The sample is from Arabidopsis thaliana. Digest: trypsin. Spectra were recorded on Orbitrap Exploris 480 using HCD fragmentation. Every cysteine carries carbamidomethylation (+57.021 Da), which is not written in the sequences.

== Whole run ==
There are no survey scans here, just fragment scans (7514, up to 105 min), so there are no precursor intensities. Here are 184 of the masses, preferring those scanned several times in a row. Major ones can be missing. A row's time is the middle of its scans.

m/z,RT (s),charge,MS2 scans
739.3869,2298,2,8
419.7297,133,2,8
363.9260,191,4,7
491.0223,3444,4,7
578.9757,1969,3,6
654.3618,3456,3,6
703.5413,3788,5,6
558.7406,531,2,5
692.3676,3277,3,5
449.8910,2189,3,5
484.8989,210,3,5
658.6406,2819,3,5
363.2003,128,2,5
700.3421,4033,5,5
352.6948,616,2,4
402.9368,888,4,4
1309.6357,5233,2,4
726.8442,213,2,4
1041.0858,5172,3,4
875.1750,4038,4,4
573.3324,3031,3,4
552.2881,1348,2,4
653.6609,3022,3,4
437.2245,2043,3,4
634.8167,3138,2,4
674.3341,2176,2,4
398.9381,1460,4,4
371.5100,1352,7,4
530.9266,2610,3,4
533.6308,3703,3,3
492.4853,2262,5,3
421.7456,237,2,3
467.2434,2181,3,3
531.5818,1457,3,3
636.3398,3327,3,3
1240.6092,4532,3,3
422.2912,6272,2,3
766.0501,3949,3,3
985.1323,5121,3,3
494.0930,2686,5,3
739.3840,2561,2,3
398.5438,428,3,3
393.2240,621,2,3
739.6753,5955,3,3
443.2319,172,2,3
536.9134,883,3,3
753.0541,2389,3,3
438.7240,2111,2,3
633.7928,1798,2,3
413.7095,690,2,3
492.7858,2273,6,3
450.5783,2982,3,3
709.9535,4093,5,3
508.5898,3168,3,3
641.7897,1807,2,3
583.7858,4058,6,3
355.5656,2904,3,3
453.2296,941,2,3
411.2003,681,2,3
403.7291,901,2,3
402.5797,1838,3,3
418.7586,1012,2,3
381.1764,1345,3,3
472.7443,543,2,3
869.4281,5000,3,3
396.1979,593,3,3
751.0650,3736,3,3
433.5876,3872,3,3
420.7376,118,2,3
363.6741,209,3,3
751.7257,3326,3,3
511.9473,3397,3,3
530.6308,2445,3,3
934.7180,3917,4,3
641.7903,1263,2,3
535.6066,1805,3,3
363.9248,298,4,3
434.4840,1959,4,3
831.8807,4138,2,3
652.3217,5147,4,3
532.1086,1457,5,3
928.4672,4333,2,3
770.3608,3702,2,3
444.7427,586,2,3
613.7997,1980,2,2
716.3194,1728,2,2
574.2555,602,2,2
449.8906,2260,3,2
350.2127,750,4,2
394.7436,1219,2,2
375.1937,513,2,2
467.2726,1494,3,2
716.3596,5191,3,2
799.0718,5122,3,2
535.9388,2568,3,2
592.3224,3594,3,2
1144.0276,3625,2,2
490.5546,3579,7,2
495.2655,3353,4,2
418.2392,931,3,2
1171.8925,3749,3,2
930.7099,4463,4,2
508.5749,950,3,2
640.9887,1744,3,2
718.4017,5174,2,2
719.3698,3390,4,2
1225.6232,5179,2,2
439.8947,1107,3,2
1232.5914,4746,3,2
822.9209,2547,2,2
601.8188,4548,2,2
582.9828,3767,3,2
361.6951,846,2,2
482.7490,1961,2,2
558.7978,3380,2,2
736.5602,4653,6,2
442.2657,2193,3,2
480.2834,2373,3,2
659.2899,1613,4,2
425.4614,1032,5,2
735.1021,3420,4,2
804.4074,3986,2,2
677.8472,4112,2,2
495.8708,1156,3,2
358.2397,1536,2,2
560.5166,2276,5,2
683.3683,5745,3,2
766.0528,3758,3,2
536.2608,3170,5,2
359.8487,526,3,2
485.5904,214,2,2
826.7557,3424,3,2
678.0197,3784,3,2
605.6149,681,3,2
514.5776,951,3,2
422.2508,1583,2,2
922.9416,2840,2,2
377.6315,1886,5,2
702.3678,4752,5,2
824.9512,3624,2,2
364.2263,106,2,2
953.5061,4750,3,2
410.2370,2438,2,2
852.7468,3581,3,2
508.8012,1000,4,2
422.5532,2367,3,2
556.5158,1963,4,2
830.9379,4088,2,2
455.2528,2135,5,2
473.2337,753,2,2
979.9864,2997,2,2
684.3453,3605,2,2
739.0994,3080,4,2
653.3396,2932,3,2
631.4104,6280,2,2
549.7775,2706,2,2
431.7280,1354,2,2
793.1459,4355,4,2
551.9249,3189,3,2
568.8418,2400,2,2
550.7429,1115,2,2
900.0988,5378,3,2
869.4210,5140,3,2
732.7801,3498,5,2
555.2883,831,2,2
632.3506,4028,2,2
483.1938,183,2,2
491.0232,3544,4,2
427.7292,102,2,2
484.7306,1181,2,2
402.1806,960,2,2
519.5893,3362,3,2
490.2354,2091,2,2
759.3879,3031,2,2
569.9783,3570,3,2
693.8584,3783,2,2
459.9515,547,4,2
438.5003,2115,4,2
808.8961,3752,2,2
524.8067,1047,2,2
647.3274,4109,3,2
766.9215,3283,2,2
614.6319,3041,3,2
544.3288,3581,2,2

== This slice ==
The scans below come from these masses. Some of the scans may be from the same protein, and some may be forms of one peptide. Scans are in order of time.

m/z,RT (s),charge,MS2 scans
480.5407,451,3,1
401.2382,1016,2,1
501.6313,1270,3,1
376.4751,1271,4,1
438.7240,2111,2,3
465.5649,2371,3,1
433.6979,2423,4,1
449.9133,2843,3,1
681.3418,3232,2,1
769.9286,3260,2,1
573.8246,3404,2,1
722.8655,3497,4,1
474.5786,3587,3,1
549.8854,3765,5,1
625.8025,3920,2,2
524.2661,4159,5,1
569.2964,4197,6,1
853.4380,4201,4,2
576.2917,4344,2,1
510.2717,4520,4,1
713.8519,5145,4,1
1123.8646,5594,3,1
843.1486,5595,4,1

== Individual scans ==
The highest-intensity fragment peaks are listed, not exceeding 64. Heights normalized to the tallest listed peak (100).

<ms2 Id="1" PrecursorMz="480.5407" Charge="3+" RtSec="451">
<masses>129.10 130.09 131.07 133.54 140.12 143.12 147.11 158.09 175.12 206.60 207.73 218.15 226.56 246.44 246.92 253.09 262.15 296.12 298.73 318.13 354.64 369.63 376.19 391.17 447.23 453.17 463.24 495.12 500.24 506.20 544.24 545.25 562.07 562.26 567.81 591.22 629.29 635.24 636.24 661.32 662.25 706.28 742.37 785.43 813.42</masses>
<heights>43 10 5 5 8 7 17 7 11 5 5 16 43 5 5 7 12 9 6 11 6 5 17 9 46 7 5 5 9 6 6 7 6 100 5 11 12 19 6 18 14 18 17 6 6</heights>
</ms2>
Likeliest peptide: DSNDM[Oxidation]SIVGENSR - 90%
From: Knl1 C-terminal RWD domain-containing protein (At2g04235, F4IV62)
Assignments: y1-NH3 = 158.09; y1 = 175.12; y2 = 262.15; y3 = 376.19; y5-H2O = 544.24; y5 = 562.26; y6 = 661.32

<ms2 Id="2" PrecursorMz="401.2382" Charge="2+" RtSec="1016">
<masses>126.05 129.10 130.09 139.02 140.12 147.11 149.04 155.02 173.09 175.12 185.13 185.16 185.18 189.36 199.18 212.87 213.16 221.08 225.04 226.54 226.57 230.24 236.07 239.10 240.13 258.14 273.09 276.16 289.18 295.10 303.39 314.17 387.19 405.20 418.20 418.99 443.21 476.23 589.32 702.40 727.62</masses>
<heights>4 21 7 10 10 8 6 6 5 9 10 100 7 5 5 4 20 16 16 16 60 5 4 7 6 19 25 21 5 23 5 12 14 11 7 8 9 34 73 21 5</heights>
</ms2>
Likeliest peptide: VIIAEEK - 99%
From: Protein disulfide isomerase pTAC5, chloroplastic (PTAC5, A1A6M1)
Assignments: y1-H2O = 129.10; y1-NH3 = 130.09; y1 = 147.11; IA internal = 185.13; a2 = 185.16; b2 = 213.16; y2-H2O = 258.14; y2 = 276.16; IAE internal = 314.17; y3-H2O = 387.19; y3 = 405.20; IAEE internal = 443.21; y4 = 476.23; y5 = 589.32; y6 = 702.40

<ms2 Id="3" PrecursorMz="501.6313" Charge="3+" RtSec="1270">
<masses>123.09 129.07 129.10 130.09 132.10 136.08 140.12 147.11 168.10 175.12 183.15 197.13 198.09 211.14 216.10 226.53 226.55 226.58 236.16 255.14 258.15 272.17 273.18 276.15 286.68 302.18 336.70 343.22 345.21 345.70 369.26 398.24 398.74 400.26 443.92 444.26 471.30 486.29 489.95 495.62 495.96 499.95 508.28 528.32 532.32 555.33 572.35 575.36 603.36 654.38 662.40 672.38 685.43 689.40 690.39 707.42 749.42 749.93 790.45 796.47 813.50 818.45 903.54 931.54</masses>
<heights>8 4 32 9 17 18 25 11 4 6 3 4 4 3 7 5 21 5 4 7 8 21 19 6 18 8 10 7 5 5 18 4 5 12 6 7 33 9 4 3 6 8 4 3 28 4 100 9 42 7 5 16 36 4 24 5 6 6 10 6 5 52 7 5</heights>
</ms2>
Likeliest peptide: RVIYASQITAKPR - 99%
From: Elongation factor 2 (LOS1, Q9ASR1)
Assignments: imm Y = 136.08; y1 = 175.12; SQ-H2O internal = 198.09; SQ internal = 216.10; y4++ = 236.16; y2-NH3 = 255.14; y2 = 272.17; y5++ = 286.68; b5++ = 302.18; b6-H2O++ = 336.70; y6++ = 343.22; b6++ = 345.70; b3 = 369.26; y7-H2O++ = 398.24; y7-NH3++ = 398.74; y3 = 400.26; y4 = 471.30; parent-H2O+++ = 495.62; parent-NH3+++ = 495.96; b9-NH3++ = 508.28; b4 = 532.32; y5-NH3 = 555.33; y5 = 572.35; a5 = 575.36; b5 = 603.36; a6 = 662.40; b6-H2O = 672.38; y6 = 685.43; b6 = 690.39; a7 = 790.45; y7-NH3 = 796.47; y7 = 813.50; b7 = 818.45; a8 = 903.54; b8 = 931.54

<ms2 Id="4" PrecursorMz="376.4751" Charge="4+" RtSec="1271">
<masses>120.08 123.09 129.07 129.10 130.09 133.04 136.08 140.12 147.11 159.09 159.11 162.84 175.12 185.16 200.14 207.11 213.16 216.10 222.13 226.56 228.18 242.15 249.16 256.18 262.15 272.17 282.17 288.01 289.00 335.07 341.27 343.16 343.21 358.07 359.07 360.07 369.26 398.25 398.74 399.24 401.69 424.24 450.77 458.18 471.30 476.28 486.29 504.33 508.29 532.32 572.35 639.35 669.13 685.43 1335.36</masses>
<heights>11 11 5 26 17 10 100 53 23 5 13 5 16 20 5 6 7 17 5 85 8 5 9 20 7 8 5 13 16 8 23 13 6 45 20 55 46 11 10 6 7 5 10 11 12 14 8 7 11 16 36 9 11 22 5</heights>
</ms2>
Same neutral mass as scan 3, at another charge and at about the same time. Shared peaks include that scan's b3, b4, y1, y2, y4, y5, y6 and y6++.
Likeliest peptide: RVIYASQITAKPR - 99%
From: Elongation factor 2 (LOS1, Q9ASR1)
Assignments: b2-NH3++ = 120.08; imm Y = 136.08; y1 = 175.12; a2 = 228.18; b2 = 256.18; y2 = 272.17; a3 = 341.27; y6++ = 343.21; b3 = 369.26; y7-H2O++ = 398.25; y7-NH3++ = 398.74; y8++ = 450.77; y4 = 471.30; y9++ = 486.29; a4 = 504.33; b4 = 532.32; y5 = 572.35; y6 = 685.43

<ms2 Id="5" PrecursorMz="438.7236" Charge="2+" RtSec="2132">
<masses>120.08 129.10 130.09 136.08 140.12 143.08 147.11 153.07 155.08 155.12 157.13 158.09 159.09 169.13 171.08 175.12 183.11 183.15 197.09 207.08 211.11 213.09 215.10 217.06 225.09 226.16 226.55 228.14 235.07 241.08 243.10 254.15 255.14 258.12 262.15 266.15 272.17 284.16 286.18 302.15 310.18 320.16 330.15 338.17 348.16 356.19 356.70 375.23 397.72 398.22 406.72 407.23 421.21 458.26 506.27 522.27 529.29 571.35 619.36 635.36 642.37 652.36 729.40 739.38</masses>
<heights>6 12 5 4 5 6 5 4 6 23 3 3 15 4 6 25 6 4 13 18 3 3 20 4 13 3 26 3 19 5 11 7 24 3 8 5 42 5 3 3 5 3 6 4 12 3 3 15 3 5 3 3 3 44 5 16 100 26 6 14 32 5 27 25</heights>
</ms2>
Likeliest peptide: M[Oxidation]SIAWPR - 99%
From: Beta-glucosidase 23 (BGLU23, Q9SR37)
Assignments: y1-NH3 = 158.09; imm W = 159.09; b2-CH4SO = 171.08; y1 = 175.12; a2 = 207.08; b2-H2O = 217.06; b2 = 235.07; y2-NH3 = 255.14; AW internal = 258.12; y2 = 272.17; b3-CH4SO = 284.16; a3 = 320.16; b3-H2O = 330.15; b3 = 348.16; parent-CH4SO++ = 406.72; parent-CH4SO++ iso1 = 407.23; y4 = 529.29; y5 = 642.37; y6 = 729.40

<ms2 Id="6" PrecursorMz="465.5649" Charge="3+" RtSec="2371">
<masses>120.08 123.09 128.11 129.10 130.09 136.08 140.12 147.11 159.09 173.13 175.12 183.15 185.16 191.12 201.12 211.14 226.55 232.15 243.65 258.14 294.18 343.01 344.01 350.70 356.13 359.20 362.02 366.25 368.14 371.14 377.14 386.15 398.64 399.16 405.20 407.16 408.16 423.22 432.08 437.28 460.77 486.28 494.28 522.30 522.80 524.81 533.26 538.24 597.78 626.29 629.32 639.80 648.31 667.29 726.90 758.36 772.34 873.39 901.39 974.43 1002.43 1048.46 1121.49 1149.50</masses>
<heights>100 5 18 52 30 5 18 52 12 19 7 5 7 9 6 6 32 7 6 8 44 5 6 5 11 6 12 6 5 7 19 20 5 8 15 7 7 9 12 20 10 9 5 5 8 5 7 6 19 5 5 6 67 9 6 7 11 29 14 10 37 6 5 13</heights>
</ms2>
Likeliest peptide: VTERELEDEFK - 99%
From: Serine/arginine-rich splicing factor RSZ21 (RSZ21, O81127)
Assignments: imm F = 120.08; y1-H2O = 129.10; y1-NH3 = 130.09; y1 = 147.11; a2 = 173.13; b2 = 201.12; y2 = 294.18; y3 = 423.22; y8++ = 533.26; y4 = 538.24; y9++ = 597.78; y10-NH3++ = 639.80; y10++ = 648.31; y5 = 667.29

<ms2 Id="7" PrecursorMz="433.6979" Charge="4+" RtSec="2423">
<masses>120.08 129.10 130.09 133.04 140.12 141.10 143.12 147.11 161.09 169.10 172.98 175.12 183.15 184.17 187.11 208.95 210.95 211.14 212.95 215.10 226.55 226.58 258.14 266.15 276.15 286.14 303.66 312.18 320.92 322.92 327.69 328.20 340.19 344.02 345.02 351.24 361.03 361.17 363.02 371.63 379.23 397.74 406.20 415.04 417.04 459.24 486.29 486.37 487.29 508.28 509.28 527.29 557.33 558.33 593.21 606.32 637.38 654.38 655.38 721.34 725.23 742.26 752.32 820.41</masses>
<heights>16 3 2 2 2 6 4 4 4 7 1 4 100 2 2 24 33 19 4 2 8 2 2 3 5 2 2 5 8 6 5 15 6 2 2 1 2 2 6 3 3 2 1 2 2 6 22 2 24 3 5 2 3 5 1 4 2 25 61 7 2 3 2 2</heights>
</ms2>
Likeliest peptide: CSGHNADVAVDFFHR - 90%
From: Beta-glucosidase 22 (BGLU22, Q9C8Y9)
Assignments: imm F = 120.08; a1 = 133.04; y1 = 175.12; y4++ = 303.66; y2 = 312.18; y5++ = 361.17; b7++ = 371.63; y3 = 459.24; y4 = 606.32; y5 = 721.34; b7-NH3 = 725.23; b7 = 742.26; y6 = 820.41

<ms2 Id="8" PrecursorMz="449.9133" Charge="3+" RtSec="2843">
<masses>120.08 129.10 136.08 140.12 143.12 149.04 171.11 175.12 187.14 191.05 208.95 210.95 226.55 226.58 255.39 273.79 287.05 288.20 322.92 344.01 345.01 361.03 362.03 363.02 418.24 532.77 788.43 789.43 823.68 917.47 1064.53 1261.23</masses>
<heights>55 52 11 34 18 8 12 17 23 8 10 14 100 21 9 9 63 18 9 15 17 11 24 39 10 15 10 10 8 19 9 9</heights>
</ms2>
Likeliest peptide: LGLFEQELKDR - 99%
From: Activator of Hsp90 ATPase AHSA1-like N-terminal domain-containing protein (At5g58110, A0A178UFG4)
Assignments: imm F = 120.08; a2 = 143.12; b2 = 171.11; y1 = 175.12; y3 = 418.24; y8++ = 532.77; y6 = 788.43; y6 iso1 = 789.43; y7 = 917.47

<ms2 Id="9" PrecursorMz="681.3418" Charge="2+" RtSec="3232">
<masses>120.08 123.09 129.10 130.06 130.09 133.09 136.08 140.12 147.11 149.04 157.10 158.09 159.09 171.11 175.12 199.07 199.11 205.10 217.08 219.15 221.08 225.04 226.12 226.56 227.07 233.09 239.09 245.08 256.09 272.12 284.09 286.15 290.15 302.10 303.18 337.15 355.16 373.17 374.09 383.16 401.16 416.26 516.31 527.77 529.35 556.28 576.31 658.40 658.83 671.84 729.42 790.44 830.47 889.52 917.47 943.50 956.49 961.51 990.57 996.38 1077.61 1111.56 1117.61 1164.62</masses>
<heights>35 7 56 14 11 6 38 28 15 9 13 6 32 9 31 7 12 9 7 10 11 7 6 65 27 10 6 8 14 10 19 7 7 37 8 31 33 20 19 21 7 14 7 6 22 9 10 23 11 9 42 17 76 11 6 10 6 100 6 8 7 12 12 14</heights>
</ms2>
Likeliest peptide: EDGVMTAELLQR - 99%
From: Protein disulfide isomerase pTAC5, chloroplastic (PTAC5, A1A6M1)
Assignments: GV-CO internal = 129.10; GV internal = 157.10; y1-NH3 = 158.09; y1 = 175.12; MT-CO internal = 205.10; a2 = 217.08; b2-H2O = 227.07; MT internal = 233.09; b2 = 245.08; DGV internal = 272.12; b3-H2O = 284.09; y2-NH3 = 286.15; b3 = 302.10; y2 = 303.18; a4 = 373.17; b4-H2O = 383.16; b4 = 401.16; y3 = 416.26; y4 = 529.35; y6 = 729.42; y7 = 830.47; y8-H2O = 943.50; y8 = 961.51; y10 = 1117.61

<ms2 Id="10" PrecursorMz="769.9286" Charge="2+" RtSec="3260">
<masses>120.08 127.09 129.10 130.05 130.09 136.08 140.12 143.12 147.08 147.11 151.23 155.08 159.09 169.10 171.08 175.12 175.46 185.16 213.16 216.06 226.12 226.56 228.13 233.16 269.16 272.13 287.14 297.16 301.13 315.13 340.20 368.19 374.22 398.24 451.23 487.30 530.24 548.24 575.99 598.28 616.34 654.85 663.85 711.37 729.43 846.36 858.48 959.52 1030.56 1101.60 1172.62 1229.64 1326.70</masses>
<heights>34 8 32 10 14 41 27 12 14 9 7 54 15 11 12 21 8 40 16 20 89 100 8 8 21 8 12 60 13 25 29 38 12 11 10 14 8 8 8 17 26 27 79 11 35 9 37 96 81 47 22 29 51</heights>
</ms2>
Likeliest peptide: IVPGAAATEIELAQR - 99%
From: T-complex protein 1 subunit theta (CCT8, Q94K05)
Assignments: PG-CO internal = 127.09; PG internal = 155.08; y1 = 175.12; a2 = 185.16; b2 = 213.16; PGA internal = 226.12; PGAA internal = 297.16; PGAAA internal = 368.19; y3 = 374.22; y4 = 487.30; y5 = 616.34; y13-H2O++ = 654.85; y13++ = 663.85; y6 = 729.43; y7 = 858.48; y8 = 959.52; y9 = 1030.56; y10 = 1101.60; y11 = 1172.62; y12 = 1229.64; y13 = 1326.70

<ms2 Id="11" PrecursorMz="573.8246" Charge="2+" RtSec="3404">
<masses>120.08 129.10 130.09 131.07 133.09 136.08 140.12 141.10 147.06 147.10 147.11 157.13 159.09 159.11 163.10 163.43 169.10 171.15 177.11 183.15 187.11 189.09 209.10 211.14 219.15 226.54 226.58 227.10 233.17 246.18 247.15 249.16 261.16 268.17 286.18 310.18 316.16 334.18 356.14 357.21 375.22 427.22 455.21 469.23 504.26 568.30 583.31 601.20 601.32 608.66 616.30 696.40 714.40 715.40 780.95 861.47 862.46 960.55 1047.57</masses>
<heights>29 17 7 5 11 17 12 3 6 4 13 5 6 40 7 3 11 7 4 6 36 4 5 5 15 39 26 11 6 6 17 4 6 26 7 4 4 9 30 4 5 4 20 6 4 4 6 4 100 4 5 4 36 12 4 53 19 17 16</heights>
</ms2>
Likeliest peptide: VSVFLPEEVK - 99%
From: Plasma membrane-associated cation-binding protein 1 (PCAP1, Q96262)
Assignments: imm F = 120.08; y1-H2O = 129.10; y1-NH3 = 130.09; y1 = 147.11; a2 = 159.11; b2-H2O = 169.10; LP-CO internal = 183.15; b2 = 187.11; LP internal = 211.14; VF-CO internal = 219.15; PE internal = 227.10; FL-CO internal = 233.17; y2 = 246.18; VF internal = 247.15; FL internal = 261.16; b3-H2O = 268.17; b3 = 286.18; SVF internal = 334.18; PEE internal = 356.14; y3-H2O = 357.21; y3 = 375.22; PEEV internal = 455.21; LPEE internal = 469.23; y4 = 504.26; y5-H2O = 583.31; y5 = 601.32; y6-H2O = 696.40; y6 = 714.40; y7 = 861.47; y8 = 960.55; y9 = 1047.57

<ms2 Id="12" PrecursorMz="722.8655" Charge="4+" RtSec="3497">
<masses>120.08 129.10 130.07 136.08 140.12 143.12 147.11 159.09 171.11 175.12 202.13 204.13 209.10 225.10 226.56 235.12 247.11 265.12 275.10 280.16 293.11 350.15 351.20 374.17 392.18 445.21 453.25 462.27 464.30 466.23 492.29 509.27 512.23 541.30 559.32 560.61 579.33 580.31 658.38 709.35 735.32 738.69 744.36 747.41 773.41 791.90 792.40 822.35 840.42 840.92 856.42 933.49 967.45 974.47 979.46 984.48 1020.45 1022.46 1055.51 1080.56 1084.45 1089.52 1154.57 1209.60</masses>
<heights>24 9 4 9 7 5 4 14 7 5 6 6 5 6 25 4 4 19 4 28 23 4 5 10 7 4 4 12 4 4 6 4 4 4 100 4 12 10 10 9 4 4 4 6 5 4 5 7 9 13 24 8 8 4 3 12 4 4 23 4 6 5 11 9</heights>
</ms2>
Likeliest peptide: IGIAHSPAWFEPHDLKDSNDVPTVSR - 99%
From: Beta-glucosidase 22 (BGLU22, Q9C8Y9)
Assignments: imm F = 120.08; a2 = 143.12; imm W = 159.09; b2 = 171.11; y1 = 175.12; AH internal = 209.10; HS internal = 225.10; PH internal = 235.12; y5++ = 280.16; PHD internal = 350.15; FEP internal = 374.17; y4 = 462.27; a5 = 464.30; b5 = 492.29; y5-H2O = 541.30; y5 = 559.32; y15+++ = 560.61; b6 = 579.33; y6 = 658.38; b20+++ = 744.36; b8 = 747.41; y7 = 773.41; y14++ = 791.90; y15++ = 840.42; y15++ iso1 = 840.92; b9 = 933.49; y9 = 974.47; b10 = 1080.56; y10 = 1089.52; b11 = 1209.60

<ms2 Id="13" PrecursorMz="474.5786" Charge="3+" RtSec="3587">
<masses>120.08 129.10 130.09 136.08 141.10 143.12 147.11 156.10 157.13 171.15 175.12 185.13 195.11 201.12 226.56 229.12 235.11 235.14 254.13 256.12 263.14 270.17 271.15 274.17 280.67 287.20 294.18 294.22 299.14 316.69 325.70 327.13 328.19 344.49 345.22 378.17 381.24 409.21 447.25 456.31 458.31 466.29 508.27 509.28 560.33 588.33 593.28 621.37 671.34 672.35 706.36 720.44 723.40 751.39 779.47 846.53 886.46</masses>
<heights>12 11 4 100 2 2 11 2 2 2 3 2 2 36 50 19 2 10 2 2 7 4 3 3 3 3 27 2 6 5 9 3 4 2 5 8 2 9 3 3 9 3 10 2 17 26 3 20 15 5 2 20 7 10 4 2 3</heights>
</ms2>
Likeliest peptide: NRFGLYYVDFK - 99%
From: Beta-glucosidase 23 (BGLU23, Q9SR37) (or a close relative)
Assignments: imm F = 120.08; y1-H2O = 129.10; y1-NH3 = 130.09; imm Y = 136.08; y1 = 147.11; b4-H2O++ = 229.12; YV-CO internal = 235.14; b2-NH3 = 254.13; YV internal = 263.14; b2 = 271.15; y2 = 294.18; YVD internal = 378.17; y3 = 409.21; y4 = 508.27; a5 = 560.33; b5 = 588.33; y5 = 671.34; b6 = 751.39

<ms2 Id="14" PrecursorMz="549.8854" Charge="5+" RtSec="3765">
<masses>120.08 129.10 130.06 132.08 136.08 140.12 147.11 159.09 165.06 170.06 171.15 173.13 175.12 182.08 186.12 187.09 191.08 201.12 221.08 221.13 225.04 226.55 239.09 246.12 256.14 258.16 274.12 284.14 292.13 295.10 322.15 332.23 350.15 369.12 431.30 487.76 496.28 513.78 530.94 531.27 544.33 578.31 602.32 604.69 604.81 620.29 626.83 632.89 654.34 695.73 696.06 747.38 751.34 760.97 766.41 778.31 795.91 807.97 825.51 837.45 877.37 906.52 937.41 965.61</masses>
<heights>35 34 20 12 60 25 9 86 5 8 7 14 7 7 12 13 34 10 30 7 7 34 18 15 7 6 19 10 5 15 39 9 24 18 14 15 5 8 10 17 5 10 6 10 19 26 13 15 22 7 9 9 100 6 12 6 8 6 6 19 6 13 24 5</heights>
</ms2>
Likeliest peptide: VKHWITFNEPWVFSHAGYDVGKK - 99%
From: Beta-glucosidase 23 (BGLU23, Q9SR37)
Assignments: imm F = 120.08; y1-H2O = 129.10; imm Y = 136.08; y1 = 147.11; imm W = 159.09; y7+++ = 256.14; AGY internal = 292.13; y3 = 332.23; y4 = 431.30; y9++ = 487.76; b8++ = 513.78; y14+++ = 530.94; y10++ = 531.27; b9++ = 578.31; y11++ = 604.81; b10++ = 626.83; y12++ = 654.34; y13++ = 747.38; y7 = 766.41; y14++ = 795.91; y8 = 837.45

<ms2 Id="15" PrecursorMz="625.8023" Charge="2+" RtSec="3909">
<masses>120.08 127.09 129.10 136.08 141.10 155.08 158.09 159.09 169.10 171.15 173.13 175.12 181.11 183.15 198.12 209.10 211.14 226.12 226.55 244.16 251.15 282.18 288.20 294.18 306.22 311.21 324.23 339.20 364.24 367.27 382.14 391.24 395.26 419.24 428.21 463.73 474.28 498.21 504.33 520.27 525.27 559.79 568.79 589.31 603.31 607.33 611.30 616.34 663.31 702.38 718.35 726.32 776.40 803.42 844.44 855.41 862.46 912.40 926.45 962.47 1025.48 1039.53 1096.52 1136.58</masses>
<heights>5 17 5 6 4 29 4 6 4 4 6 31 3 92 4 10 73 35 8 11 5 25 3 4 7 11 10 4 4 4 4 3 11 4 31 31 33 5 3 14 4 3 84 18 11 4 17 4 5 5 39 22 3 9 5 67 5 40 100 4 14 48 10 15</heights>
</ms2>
Likeliest peptide: GPALWDIYCR - 99%
From: Beta-glucosidase 23 (BGLU23, Q9SR37) (or a close relative)
Assignments: a2 = 127.09; imm Y = 136.08; b2 = 155.08; y1-NH3 = 158.09; imm W = 159.09; y1 = 175.12; a3 = 198.12; b3 = 226.12; PAL internal = 282.18; a4 = 311.21; b4 = 339.20; y3 = 498.21; y4 = 611.30; y5 = 726.32; y6 = 912.40; y7 = 1025.48; y8 = 1096.52

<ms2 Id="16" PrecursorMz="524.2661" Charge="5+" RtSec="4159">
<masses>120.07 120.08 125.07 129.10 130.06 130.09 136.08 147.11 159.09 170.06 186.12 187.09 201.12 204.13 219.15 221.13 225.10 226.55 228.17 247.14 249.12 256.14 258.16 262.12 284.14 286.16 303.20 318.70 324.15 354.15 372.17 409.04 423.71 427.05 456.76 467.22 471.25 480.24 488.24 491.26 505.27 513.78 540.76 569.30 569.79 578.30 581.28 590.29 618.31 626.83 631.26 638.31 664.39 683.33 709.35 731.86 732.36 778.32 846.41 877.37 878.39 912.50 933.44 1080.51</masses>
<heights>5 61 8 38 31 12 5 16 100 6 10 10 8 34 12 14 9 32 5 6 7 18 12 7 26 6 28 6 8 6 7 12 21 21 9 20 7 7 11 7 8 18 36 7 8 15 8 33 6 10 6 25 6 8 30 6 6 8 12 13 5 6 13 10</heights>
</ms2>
Against scan 14, this peptide measures about 128.10 Da lighter. Recurring here: that scan's b8++, b9++, b10++ and y1. Moved by the same mass, divided by the ion's charge: that scan's y3 to 204.13 (y2 here), y4 to 303.20 (y3 here), y7 to 638.31 (y6 here), y8 to 709.35 (y7 here), y9++ to 423.71 (y8++ here).
Likeliest peptide: VKHWITFNEPWVFSHAGYDVGK - 99%
From: Beta-glucosidase 23 (BGLU23, Q9SR37)
Assignments: imm F = 120.08; y1-H2O = 129.10; y1-NH3 = 130.09; imm Y = 136.08; y1 = 147.11; imm W = 159.09; y2-H2O = 186.12; y2 = 204.13; VF-CO internal = 219.15; TF-CO internal = 221.13; SH internal = 225.10; b2 = 228.17; VF internal = 247.14; TF internal = 249.12; PW-CO internal = 256.14; WV-CO internal = 258.16; FN internal = 262.12; PW internal = 284.14; WV internal = 286.16; y3 = 303.20; HW internal = 324.15; FSH-H2O internal = 354.15; FSH internal = 372.17; y8++ = 423.71; b7++ = 456.76; y9++ = 467.22; y13+++ = 488.24; b8-NH3++ = 505.27; b8++ = 513.78; y10++ = 540.76; b9-H2O++ = 569.30; b9-NH3++ = 569.79; b9++ = 578.30; y5 = 581.28; y11++ = 590.29; b10-NH3++ = 618.31; b10++ = 626.83; y6 = 638.31; b5 = 664.39; y12++ = 683.33; y7 = 709.35; y13++ = 731.86; y13++ iso1 = 732.36; y8 = 846.41; b7 = 912.50; y9 = 933.44; y10 = 1080.51

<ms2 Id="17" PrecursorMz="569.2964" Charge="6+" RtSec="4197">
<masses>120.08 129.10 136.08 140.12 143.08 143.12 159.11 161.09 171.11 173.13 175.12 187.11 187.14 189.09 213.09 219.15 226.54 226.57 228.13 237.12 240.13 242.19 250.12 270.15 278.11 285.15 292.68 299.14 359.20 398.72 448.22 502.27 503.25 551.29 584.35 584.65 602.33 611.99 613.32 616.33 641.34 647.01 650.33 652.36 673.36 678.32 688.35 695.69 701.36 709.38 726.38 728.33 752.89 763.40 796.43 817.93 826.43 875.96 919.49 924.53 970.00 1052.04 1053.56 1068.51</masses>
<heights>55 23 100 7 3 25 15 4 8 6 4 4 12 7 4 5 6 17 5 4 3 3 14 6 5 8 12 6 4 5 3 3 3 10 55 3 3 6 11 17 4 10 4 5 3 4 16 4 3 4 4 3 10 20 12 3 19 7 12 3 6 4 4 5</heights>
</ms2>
Likeliest peptide: LKASTDFVGLNYYTSVFSNHLEKPDPSKPR - 99%
From: Beta-glucosidase 23 (BGLU23, Q9SR37)
Assignments: imm F = 120.08; imm Y = 136.08; GL-CO internal = 143.12; SV-CO internal = 159.11; ST-CO internal = 161.09; GL internal = 171.11; y1 = 175.12; SV internal = 187.11; ST internal = 189.09; PD internal = 213.09; LN internal = 228.13; b2 = 242.19; NY-CO internal = 250.12; NY internal = 278.11; GLN internal = 285.15; y5++ = 292.68; y7++ = 398.72; GLNY internal = 448.22; y13+++ = 502.27; y14+++ = 551.29; y5 = 584.35; y16+++ = 613.32; b6 = 616.33; y17+++ = 647.01; y11++ = 652.36; y18+++ = 701.36; y12++ = 709.38; y13++ = 752.89; b7 = 763.40; y7 = 796.43; y14++ = 826.43; y15++ = 875.96; b9 = 919.49; y8 = 924.53; y17++ = 970.00; y9 = 1053.56

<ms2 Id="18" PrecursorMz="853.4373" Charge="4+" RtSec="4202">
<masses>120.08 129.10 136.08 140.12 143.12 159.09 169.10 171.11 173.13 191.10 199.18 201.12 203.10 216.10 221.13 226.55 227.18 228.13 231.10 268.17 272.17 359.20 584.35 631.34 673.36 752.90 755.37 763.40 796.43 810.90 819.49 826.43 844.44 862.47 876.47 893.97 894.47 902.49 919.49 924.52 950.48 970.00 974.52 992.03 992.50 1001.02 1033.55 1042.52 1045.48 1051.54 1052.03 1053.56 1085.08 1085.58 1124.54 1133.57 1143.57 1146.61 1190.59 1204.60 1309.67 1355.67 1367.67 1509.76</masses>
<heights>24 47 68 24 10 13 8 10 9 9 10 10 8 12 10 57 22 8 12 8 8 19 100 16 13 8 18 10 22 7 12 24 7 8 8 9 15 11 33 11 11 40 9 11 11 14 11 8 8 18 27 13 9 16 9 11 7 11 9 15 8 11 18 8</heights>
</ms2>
Same neutral mass as scan 17, in a different charge state and at about the same time. Recurring here: that scan's b9, y5, y7, y8, y9, y13++, y14++ and y17++.
Likeliest peptide: LKASTDFVGLNYYTSVFSNHLEKPDPSKPR - 90%
From: Beta-glucosidase 23 (BGLU23, Q9SR37)
Assignments: imm F = 120.08; imm Y = 136.08; GL-CO internal = 143.12; GL internal = 171.11; LN internal = 228.13; y2 = 272.17; y5 = 584.35; y13++ = 752.90; b7 = 763.40; y7 = 796.43; y14++ = 826.43; b8-H2O = 844.44; b8 = 862.47; b9 = 919.49; y8 = 924.52; y17++ = 970.00; y18-H2O++ = 1042.52; y18++ = 1051.54; y9 = 1053.56; y19-NH3++ = 1124.54; b11 = 1146.61; b12 = 1309.67

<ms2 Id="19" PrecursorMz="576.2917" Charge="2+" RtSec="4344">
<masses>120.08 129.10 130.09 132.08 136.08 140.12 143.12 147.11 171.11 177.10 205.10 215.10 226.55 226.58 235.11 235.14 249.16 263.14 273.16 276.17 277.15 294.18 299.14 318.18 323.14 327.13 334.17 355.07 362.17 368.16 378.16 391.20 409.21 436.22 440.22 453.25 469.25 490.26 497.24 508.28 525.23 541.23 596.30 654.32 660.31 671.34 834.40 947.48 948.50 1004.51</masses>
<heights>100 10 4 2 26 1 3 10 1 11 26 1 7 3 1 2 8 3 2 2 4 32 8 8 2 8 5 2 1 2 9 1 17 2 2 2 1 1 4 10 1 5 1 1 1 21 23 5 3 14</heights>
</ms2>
Against scan 13, this peptide measures about 270.15 Da lighter. The peaks in common include that scan's y1, y2, y3, y4 and y5. Shifted by that mass: that scan's b5 to 318.18 (b3 here).
Likeliest peptide: FGLYYVDFK - 99%
From: Beta-glucosidase 23 (BGLU23, Q9SR37) (or a close relative)
Assignments: imm F = 120.08; y1-H2O = 129.10; y1-NH3 = 130.09; imm Y = 136.08; GL-CO internal = 143.12; y1 = 147.11; GL internal = 171.11; a2 = 177.10; b2 = 205.10; VD internal = 215.10; YV-CO internal = 235.14; YV internal = 263.14; y2-H2O = 276.17; y2-NH3 = 277.15; y2 = 294.18; YY-CO internal = 299.14; b3 = 318.18; YY internal = 327.13; GLY internal = 334.17; VDF internal = 362.17; YVD internal = 378.16; y3-H2O = 391.20; y3 = 409.21; LYY internal = 440.22; y4-H2O = 490.26; GLYY internal = 497.24; y4 = 508.28; YVDF internal = 525.23; YYVD internal = 541.23; y5 = 671.34; y6 = 834.40; y7 = 947.48; y8 = 1004.51

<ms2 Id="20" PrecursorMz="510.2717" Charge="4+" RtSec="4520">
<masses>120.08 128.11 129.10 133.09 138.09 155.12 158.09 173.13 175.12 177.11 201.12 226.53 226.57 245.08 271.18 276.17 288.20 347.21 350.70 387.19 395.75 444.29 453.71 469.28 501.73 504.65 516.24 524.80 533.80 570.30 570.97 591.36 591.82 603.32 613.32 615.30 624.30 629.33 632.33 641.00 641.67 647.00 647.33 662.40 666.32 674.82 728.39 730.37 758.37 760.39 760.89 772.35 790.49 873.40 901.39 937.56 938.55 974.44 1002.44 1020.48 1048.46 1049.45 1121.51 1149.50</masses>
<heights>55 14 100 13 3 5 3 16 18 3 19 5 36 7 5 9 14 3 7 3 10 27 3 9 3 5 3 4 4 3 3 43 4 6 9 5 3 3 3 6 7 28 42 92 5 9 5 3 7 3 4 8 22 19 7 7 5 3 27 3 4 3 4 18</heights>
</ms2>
Relative to scan 6, the neutral mass is about 643.38 Da heavier. The peaks in common include scan 6's b2. Shifted by that mass: that scan's y1 to 790.49 (y7 here), y2 to 937.56 (y8 here).
Likeliest peptide: VTERELEDEFKAFGVLR - 99%
From: Serine/arginine-rich splicing factor RSZ21 (RSZ21, O81127)
Assignments: imm F = 120.08; y1-NH3 = 158.09; a2 = 173.13; y1 = 175.12; b2 = 201.12; ED internal = 245.08; y2-NH3 = 271.18; FK internal = 276.17; y2 = 288.20; FKA internal = 347.21; TER internal = 387.19; y7++ = 395.75; y4 = 444.29; y8++ = 469.28; TERE internal = 516.24; y9-H2O++ = 524.80; y9++ = 533.80; y14+++ = 570.30; y5 = 591.36; y15+++ = 613.32; b5 = 615.30; y16+++ = 647.00; y11-NH3++ = 647.33; y6 = 662.40; b6 = 728.39; y7 = 790.49; y8 = 937.56

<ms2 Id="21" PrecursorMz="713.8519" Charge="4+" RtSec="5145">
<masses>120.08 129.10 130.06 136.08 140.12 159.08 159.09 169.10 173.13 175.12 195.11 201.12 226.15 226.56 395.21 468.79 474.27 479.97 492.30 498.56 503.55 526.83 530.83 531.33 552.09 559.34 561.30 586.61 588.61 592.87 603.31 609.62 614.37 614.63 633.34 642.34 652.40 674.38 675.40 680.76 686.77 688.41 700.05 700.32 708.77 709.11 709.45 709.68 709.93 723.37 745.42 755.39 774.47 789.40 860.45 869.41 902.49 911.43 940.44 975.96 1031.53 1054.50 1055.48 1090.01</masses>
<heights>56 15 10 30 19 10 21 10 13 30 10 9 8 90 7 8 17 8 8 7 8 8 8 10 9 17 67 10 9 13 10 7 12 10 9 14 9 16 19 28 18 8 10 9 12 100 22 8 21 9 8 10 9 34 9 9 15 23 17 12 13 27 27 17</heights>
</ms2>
Likeliest peptide: RPPGYAFLEFDDERDALDAISALDR - 90%
From: Serine/arginine-rich splicing factor RSZ21 (RSZ21, O81127)
Assignments: imm F = 120.08; imm Y = 136.08; y1 = 175.12; b7++ = 395.21; y4 = 474.27; y5 = 561.30; b6 = 642.34; y6 = 674.38; y7 = 745.42; b7 = 789.40; y8 = 860.45; b8 = 902.49; y16++ = 911.43; b16++ = 940.44; y17++ = 975.96; b9 = 1031.53; b18++ = 1054.50; b19++ = 1090.01

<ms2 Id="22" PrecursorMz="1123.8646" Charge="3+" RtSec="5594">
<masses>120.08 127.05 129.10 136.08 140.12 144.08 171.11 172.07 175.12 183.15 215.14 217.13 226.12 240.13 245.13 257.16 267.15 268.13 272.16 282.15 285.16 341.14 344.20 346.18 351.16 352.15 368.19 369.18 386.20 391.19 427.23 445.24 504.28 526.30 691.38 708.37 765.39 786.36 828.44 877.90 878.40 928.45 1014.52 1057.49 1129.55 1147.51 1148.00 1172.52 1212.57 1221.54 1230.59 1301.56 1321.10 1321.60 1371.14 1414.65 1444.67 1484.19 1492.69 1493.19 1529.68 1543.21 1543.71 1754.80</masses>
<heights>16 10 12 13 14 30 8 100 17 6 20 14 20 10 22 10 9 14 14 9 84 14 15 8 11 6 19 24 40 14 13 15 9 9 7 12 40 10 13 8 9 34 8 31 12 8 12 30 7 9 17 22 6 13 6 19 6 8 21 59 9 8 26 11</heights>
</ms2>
Likeliest peptide: NGITPFVTVFHWDTPQDLEDEYGGFLSER - 99%
From: Beta-glucosidase 23 (BGLU23, Q9SR37)
Assignments: imm F = 120.08; imm Y = 136.08; a2 = 144.08; GI internal = 171.11; b2 = 172.07; y1 = 175.12; IT internal = 215.14; PF-CO internal = 217.13; PQ internal = 226.12; PF internal = 245.13; a3 = 257.16; b3-H2O = 267.15; b3-NH3 = 268.13; GIT internal = 272.16; b3 = 285.16; PQD internal = 341.14; PFV internal = 344.20; y6-NH3++ = 346.18; b4-H2O = 368.19; b4-NH3 = 369.18; b4 = 386.20; y3 = 391.19; TPFV internal = 445.24; y4 = 504.28; PFVTVF internal = 691.38; y6 = 708.37; y7 = 765.39; y15++ = 877.90; y15++ iso1 = 878.40; y8 = 928.45; y9 = 1057.49; y19++ = 1147.51; y19++ iso1 = 1148.00; y10 = 1172.52; b21-H2O++ = 1212.57; y11 = 1301.56; y22++ = 1321.10; y22++ iso1 = 1321.60; y12 = 1414.65; y25-NH3++ = 1484.19; y25++ = 1492.69; y25++ iso1 = 1493.19; y13 = 1529.68; y26++ = 1543.21; y26++ iso1 = 1543.71; y15 = 1754.80

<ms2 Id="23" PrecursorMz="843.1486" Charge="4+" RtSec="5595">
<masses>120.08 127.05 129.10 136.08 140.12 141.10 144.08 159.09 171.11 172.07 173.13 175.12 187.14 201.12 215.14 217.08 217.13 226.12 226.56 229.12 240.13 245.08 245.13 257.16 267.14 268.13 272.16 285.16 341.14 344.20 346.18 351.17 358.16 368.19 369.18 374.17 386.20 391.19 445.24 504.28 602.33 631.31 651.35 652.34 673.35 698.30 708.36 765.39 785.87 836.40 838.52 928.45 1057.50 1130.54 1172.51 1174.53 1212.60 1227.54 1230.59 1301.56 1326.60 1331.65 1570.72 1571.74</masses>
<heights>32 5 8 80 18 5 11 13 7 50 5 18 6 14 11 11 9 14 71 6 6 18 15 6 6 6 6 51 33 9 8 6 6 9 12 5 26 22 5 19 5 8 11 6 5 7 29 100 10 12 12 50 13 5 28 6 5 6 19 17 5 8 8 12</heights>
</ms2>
The same neutral mass as scan 22, at another charge and at about the same time. The peaks in common include that scan's y3, y4, y6, y7, y8, y9, y10 and y11.
Likeliest peptide: NGITPFVTVFHWDTPQDLEDEYGGFLSER - 90%
From: Beta-glucosidase 23 (BGLU23, Q9SR37)
Assignments: imm F = 120.08; imm Y = 136.08; a2 = 144.08; imm W = 159.09; GI internal = 171.11; b2 = 172.07; VT-CO internal = 173.13; y1 = 175.12; IT-CO internal = 187.14; VT internal = 201.12; IT internal = 215.14; DT internal = 217.08; PF-CO internal = 217.13; PQ internal = 226.12; DL internal = 229.12; ED internal = 245.08; PF internal = 245.13; a3 = 257.16; b3-H2O = 267.14; b3-NH3 = 268.13; GIT internal = 272.16; b3 = 285.16; PQD internal = 341.14; PFV internal = 344.20; y6-NH3++ = 346.18; DLE internal = 358.16; b4-H2O = 368.19; b4-NH3 = 369.18; y3-NH3 = 374.17; b4 = 386.20; y3 = 391.19; TPFV internal = 445.24; y4 = 504.28; y5 = 651.35; PQDLED internal = 698.30; y6 = 708.36; y7 = 765.39; y8 = 928.45; y9 = 1057.50; y10 = 1172.51; y11 = 1301.56

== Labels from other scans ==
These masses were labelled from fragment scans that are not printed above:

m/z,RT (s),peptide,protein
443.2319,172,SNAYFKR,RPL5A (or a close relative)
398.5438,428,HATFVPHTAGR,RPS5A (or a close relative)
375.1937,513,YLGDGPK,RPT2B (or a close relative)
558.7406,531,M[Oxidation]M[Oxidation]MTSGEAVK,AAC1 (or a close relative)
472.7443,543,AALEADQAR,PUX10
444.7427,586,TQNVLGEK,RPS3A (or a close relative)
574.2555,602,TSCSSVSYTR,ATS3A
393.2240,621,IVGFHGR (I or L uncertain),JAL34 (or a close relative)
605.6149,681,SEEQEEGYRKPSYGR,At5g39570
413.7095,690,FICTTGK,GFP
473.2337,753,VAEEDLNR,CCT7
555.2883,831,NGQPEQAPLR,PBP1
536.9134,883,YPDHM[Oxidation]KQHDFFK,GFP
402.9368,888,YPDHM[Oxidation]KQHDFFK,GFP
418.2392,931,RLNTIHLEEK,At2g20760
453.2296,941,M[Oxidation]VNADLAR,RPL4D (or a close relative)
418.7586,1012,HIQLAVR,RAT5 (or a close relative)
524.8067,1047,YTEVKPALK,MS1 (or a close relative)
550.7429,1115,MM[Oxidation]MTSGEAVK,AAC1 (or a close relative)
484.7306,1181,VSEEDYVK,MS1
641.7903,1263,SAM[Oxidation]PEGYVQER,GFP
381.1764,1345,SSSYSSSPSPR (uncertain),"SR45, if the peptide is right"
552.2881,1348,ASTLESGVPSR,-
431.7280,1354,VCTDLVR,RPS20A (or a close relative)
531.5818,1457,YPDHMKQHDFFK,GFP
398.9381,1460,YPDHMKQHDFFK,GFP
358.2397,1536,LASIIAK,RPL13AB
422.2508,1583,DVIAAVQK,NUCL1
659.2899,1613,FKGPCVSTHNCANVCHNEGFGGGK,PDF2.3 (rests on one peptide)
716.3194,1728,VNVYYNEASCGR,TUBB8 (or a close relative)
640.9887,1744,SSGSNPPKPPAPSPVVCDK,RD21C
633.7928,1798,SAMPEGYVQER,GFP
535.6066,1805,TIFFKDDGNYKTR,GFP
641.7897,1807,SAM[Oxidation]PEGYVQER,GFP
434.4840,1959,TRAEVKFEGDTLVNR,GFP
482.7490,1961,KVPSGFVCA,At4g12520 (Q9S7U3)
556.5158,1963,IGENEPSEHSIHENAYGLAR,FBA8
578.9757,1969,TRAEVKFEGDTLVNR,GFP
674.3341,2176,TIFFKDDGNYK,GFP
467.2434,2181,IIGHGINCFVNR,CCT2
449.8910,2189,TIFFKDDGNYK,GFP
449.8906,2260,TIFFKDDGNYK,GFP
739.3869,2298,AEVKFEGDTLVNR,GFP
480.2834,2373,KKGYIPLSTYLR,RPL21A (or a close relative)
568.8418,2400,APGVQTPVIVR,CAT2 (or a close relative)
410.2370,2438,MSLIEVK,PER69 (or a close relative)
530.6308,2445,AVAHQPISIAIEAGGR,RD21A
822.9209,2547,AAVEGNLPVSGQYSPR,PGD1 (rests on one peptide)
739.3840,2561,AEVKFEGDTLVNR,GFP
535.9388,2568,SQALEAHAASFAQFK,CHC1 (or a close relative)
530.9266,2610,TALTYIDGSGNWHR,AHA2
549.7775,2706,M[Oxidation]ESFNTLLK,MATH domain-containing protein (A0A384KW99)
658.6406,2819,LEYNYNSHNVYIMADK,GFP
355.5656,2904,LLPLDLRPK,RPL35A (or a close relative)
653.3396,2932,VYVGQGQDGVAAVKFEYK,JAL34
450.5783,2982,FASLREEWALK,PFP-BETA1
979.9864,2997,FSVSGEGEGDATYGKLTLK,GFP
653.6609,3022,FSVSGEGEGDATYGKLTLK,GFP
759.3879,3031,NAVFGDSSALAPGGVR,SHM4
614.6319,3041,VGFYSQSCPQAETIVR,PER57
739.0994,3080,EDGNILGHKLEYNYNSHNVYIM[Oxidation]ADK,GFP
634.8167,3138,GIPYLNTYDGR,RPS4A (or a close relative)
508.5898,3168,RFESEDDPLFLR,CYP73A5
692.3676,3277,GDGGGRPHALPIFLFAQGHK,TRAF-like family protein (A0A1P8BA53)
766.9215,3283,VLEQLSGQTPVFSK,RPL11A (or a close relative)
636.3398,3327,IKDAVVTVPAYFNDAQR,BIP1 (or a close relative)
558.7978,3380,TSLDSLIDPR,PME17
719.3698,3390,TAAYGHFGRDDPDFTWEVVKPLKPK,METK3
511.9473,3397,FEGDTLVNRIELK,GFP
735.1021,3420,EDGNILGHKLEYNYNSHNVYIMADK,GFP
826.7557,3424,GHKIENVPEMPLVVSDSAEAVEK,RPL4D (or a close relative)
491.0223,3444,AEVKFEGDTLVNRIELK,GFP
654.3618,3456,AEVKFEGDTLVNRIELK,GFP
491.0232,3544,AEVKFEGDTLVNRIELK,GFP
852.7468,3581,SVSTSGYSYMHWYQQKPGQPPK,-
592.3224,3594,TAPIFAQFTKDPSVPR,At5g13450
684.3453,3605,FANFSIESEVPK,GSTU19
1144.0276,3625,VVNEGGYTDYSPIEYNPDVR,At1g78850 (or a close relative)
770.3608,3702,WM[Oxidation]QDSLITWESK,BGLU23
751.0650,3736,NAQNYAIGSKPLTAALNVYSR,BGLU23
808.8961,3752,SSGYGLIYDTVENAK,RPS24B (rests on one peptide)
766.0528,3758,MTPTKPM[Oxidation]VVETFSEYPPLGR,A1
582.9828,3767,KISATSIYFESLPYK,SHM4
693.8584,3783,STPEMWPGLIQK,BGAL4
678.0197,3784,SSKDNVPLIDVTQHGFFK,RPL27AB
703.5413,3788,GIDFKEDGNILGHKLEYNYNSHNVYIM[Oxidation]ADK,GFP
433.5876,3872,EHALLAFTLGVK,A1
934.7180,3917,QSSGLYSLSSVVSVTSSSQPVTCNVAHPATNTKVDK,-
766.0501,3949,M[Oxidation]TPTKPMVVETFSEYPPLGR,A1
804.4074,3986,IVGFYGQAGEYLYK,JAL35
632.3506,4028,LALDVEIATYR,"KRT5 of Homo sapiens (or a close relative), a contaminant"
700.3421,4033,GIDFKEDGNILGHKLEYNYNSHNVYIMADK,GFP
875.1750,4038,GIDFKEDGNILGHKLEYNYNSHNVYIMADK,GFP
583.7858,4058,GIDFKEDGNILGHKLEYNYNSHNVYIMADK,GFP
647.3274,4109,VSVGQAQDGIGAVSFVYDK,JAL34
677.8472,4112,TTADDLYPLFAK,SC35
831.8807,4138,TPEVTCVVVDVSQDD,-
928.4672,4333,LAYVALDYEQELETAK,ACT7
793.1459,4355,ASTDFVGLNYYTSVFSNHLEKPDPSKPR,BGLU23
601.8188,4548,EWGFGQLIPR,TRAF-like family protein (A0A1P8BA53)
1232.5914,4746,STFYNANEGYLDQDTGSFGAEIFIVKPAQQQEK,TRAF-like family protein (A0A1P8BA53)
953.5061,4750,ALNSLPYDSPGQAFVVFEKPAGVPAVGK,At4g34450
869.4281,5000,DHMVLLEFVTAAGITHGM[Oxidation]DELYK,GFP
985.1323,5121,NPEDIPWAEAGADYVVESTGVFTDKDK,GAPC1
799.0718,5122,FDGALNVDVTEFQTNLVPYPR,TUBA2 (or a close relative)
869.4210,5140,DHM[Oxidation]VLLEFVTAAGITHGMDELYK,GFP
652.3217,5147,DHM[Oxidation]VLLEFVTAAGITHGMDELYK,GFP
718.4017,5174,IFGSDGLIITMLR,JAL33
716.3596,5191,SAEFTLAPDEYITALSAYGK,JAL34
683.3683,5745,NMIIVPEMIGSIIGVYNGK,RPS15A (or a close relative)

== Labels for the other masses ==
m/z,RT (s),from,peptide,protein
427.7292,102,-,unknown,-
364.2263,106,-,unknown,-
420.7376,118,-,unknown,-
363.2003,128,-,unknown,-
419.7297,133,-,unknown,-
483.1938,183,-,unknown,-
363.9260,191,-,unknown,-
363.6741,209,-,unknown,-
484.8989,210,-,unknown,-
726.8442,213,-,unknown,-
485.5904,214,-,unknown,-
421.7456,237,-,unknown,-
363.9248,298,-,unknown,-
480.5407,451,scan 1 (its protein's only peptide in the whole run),DSNDM[Oxidation]SIVGENSR,Knl1 C-terminal RWD domain-containing protein (F4IV62) (rests on one peptide)
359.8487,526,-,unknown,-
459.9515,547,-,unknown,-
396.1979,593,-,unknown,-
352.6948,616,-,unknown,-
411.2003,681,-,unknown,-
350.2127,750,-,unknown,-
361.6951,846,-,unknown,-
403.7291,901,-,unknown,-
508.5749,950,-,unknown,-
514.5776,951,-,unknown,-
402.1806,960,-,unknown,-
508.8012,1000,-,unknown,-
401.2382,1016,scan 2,VIIAEEK,PTAC5
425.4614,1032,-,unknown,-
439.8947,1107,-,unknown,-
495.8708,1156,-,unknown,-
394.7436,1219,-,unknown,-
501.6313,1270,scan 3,RVIYASQITAKPR,LOS1
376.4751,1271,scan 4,RVIYASQITAKPR,LOS1
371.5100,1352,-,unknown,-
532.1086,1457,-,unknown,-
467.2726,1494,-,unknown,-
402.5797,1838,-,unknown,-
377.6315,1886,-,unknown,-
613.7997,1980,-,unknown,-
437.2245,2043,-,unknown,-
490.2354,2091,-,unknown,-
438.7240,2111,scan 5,M[Oxidation]SIAWPR,BGLU23
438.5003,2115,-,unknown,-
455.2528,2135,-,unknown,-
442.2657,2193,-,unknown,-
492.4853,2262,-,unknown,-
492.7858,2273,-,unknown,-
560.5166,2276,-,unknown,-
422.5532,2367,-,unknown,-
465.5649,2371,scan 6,VTERELEDEFK,RSZ21
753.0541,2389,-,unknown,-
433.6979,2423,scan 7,CSGHNADVAVDFFHR,BGLU22
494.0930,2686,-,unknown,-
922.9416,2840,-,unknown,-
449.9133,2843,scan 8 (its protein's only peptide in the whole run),LGLFEQELKDR,Activator of Hsp90 ATPase AHSA1-like N-terminal domain-containing protein (A0A178UFG4) (rests on one peptide)
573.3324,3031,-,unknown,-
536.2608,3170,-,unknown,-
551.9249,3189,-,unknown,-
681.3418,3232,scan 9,EDGVMTAELLQR,PTAC5
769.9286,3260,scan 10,IVPGAAATEIELAQR,CCT8
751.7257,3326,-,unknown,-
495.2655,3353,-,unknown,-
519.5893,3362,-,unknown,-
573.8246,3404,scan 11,VSVFLPEEVK,PCAP1
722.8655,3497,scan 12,IGIAHSPAWFEPHDLKDSNDVPTVSR,BGLU22
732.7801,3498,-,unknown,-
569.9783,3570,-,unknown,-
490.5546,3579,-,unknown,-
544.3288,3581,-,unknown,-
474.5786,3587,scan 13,NRFGLYYVDFK,BGLU23 (or a close relative)
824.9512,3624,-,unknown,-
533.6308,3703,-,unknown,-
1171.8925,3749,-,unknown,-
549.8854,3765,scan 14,VKHWITFNEPWVFSHAGYDVGKK,BGLU23
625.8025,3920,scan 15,GPALWDIYCR,BGLU23 (or a close relative)
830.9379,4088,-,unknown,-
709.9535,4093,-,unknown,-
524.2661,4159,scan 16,VKHWITFNEPWVFSHAGYDVGK,BGLU23
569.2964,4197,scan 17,LKASTDFVGLNYYTSVFSNHLEKPDPSKPR,BGLU23
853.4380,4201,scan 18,LKASTDFVGLNYYTSVFSNHLEKPDPSKPR,BGLU23
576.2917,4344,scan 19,FGLYYVDFK,BGLU23 (or a close relative)
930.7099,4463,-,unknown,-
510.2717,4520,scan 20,VTERELEDEFKAFGVLR,RSZ21
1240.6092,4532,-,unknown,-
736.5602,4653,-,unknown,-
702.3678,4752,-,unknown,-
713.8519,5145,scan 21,RPPGYAFLEFDDERDALDAISALDR,RSZ21
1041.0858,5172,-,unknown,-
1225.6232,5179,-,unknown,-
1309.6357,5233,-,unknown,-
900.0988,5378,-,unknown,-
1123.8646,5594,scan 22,NGITPFVTVFHWDTPQDLEDEYGGFLSER,BGLU23
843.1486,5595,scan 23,NGITPFVTVFHWDTPQDLEDEYGGFLSER,BGLU23
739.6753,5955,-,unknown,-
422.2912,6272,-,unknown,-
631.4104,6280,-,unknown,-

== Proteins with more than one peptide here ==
- Scans 2 and 9: 2 peptides of Protein disulfide isomerase pTAC5, chloroplastic (PTAC5, A1A6M1). These scans cover residues 157-163 and 230-241 of its 387 residues.
- Scans 5, 13, 14, 15, 16, 17, 18, 19, 22 and 23: 8 peptides of Beta-glucosidase 23 (BGLU23, Q9SR37). These scans cover residues 65-74, 112-118, 147-175, 195-217, 334-363 and 482-492 of its 524 residues. 3 of the peptides could also come from a close relative.
- Scans 6, 20 and 21: 3 peptides of Serine/arginine-rich splicing factor RSZ21 (RSZ21, O81127). These scans cover residues 13-29 and 36-60 of its 187 residues.
- Scans 7 and 12: 2 peptides of Beta-glucosidase 22 (BGLU22, Q9C8Y9). These scans cover residues 81-95 and 268-293 of its 524 residues.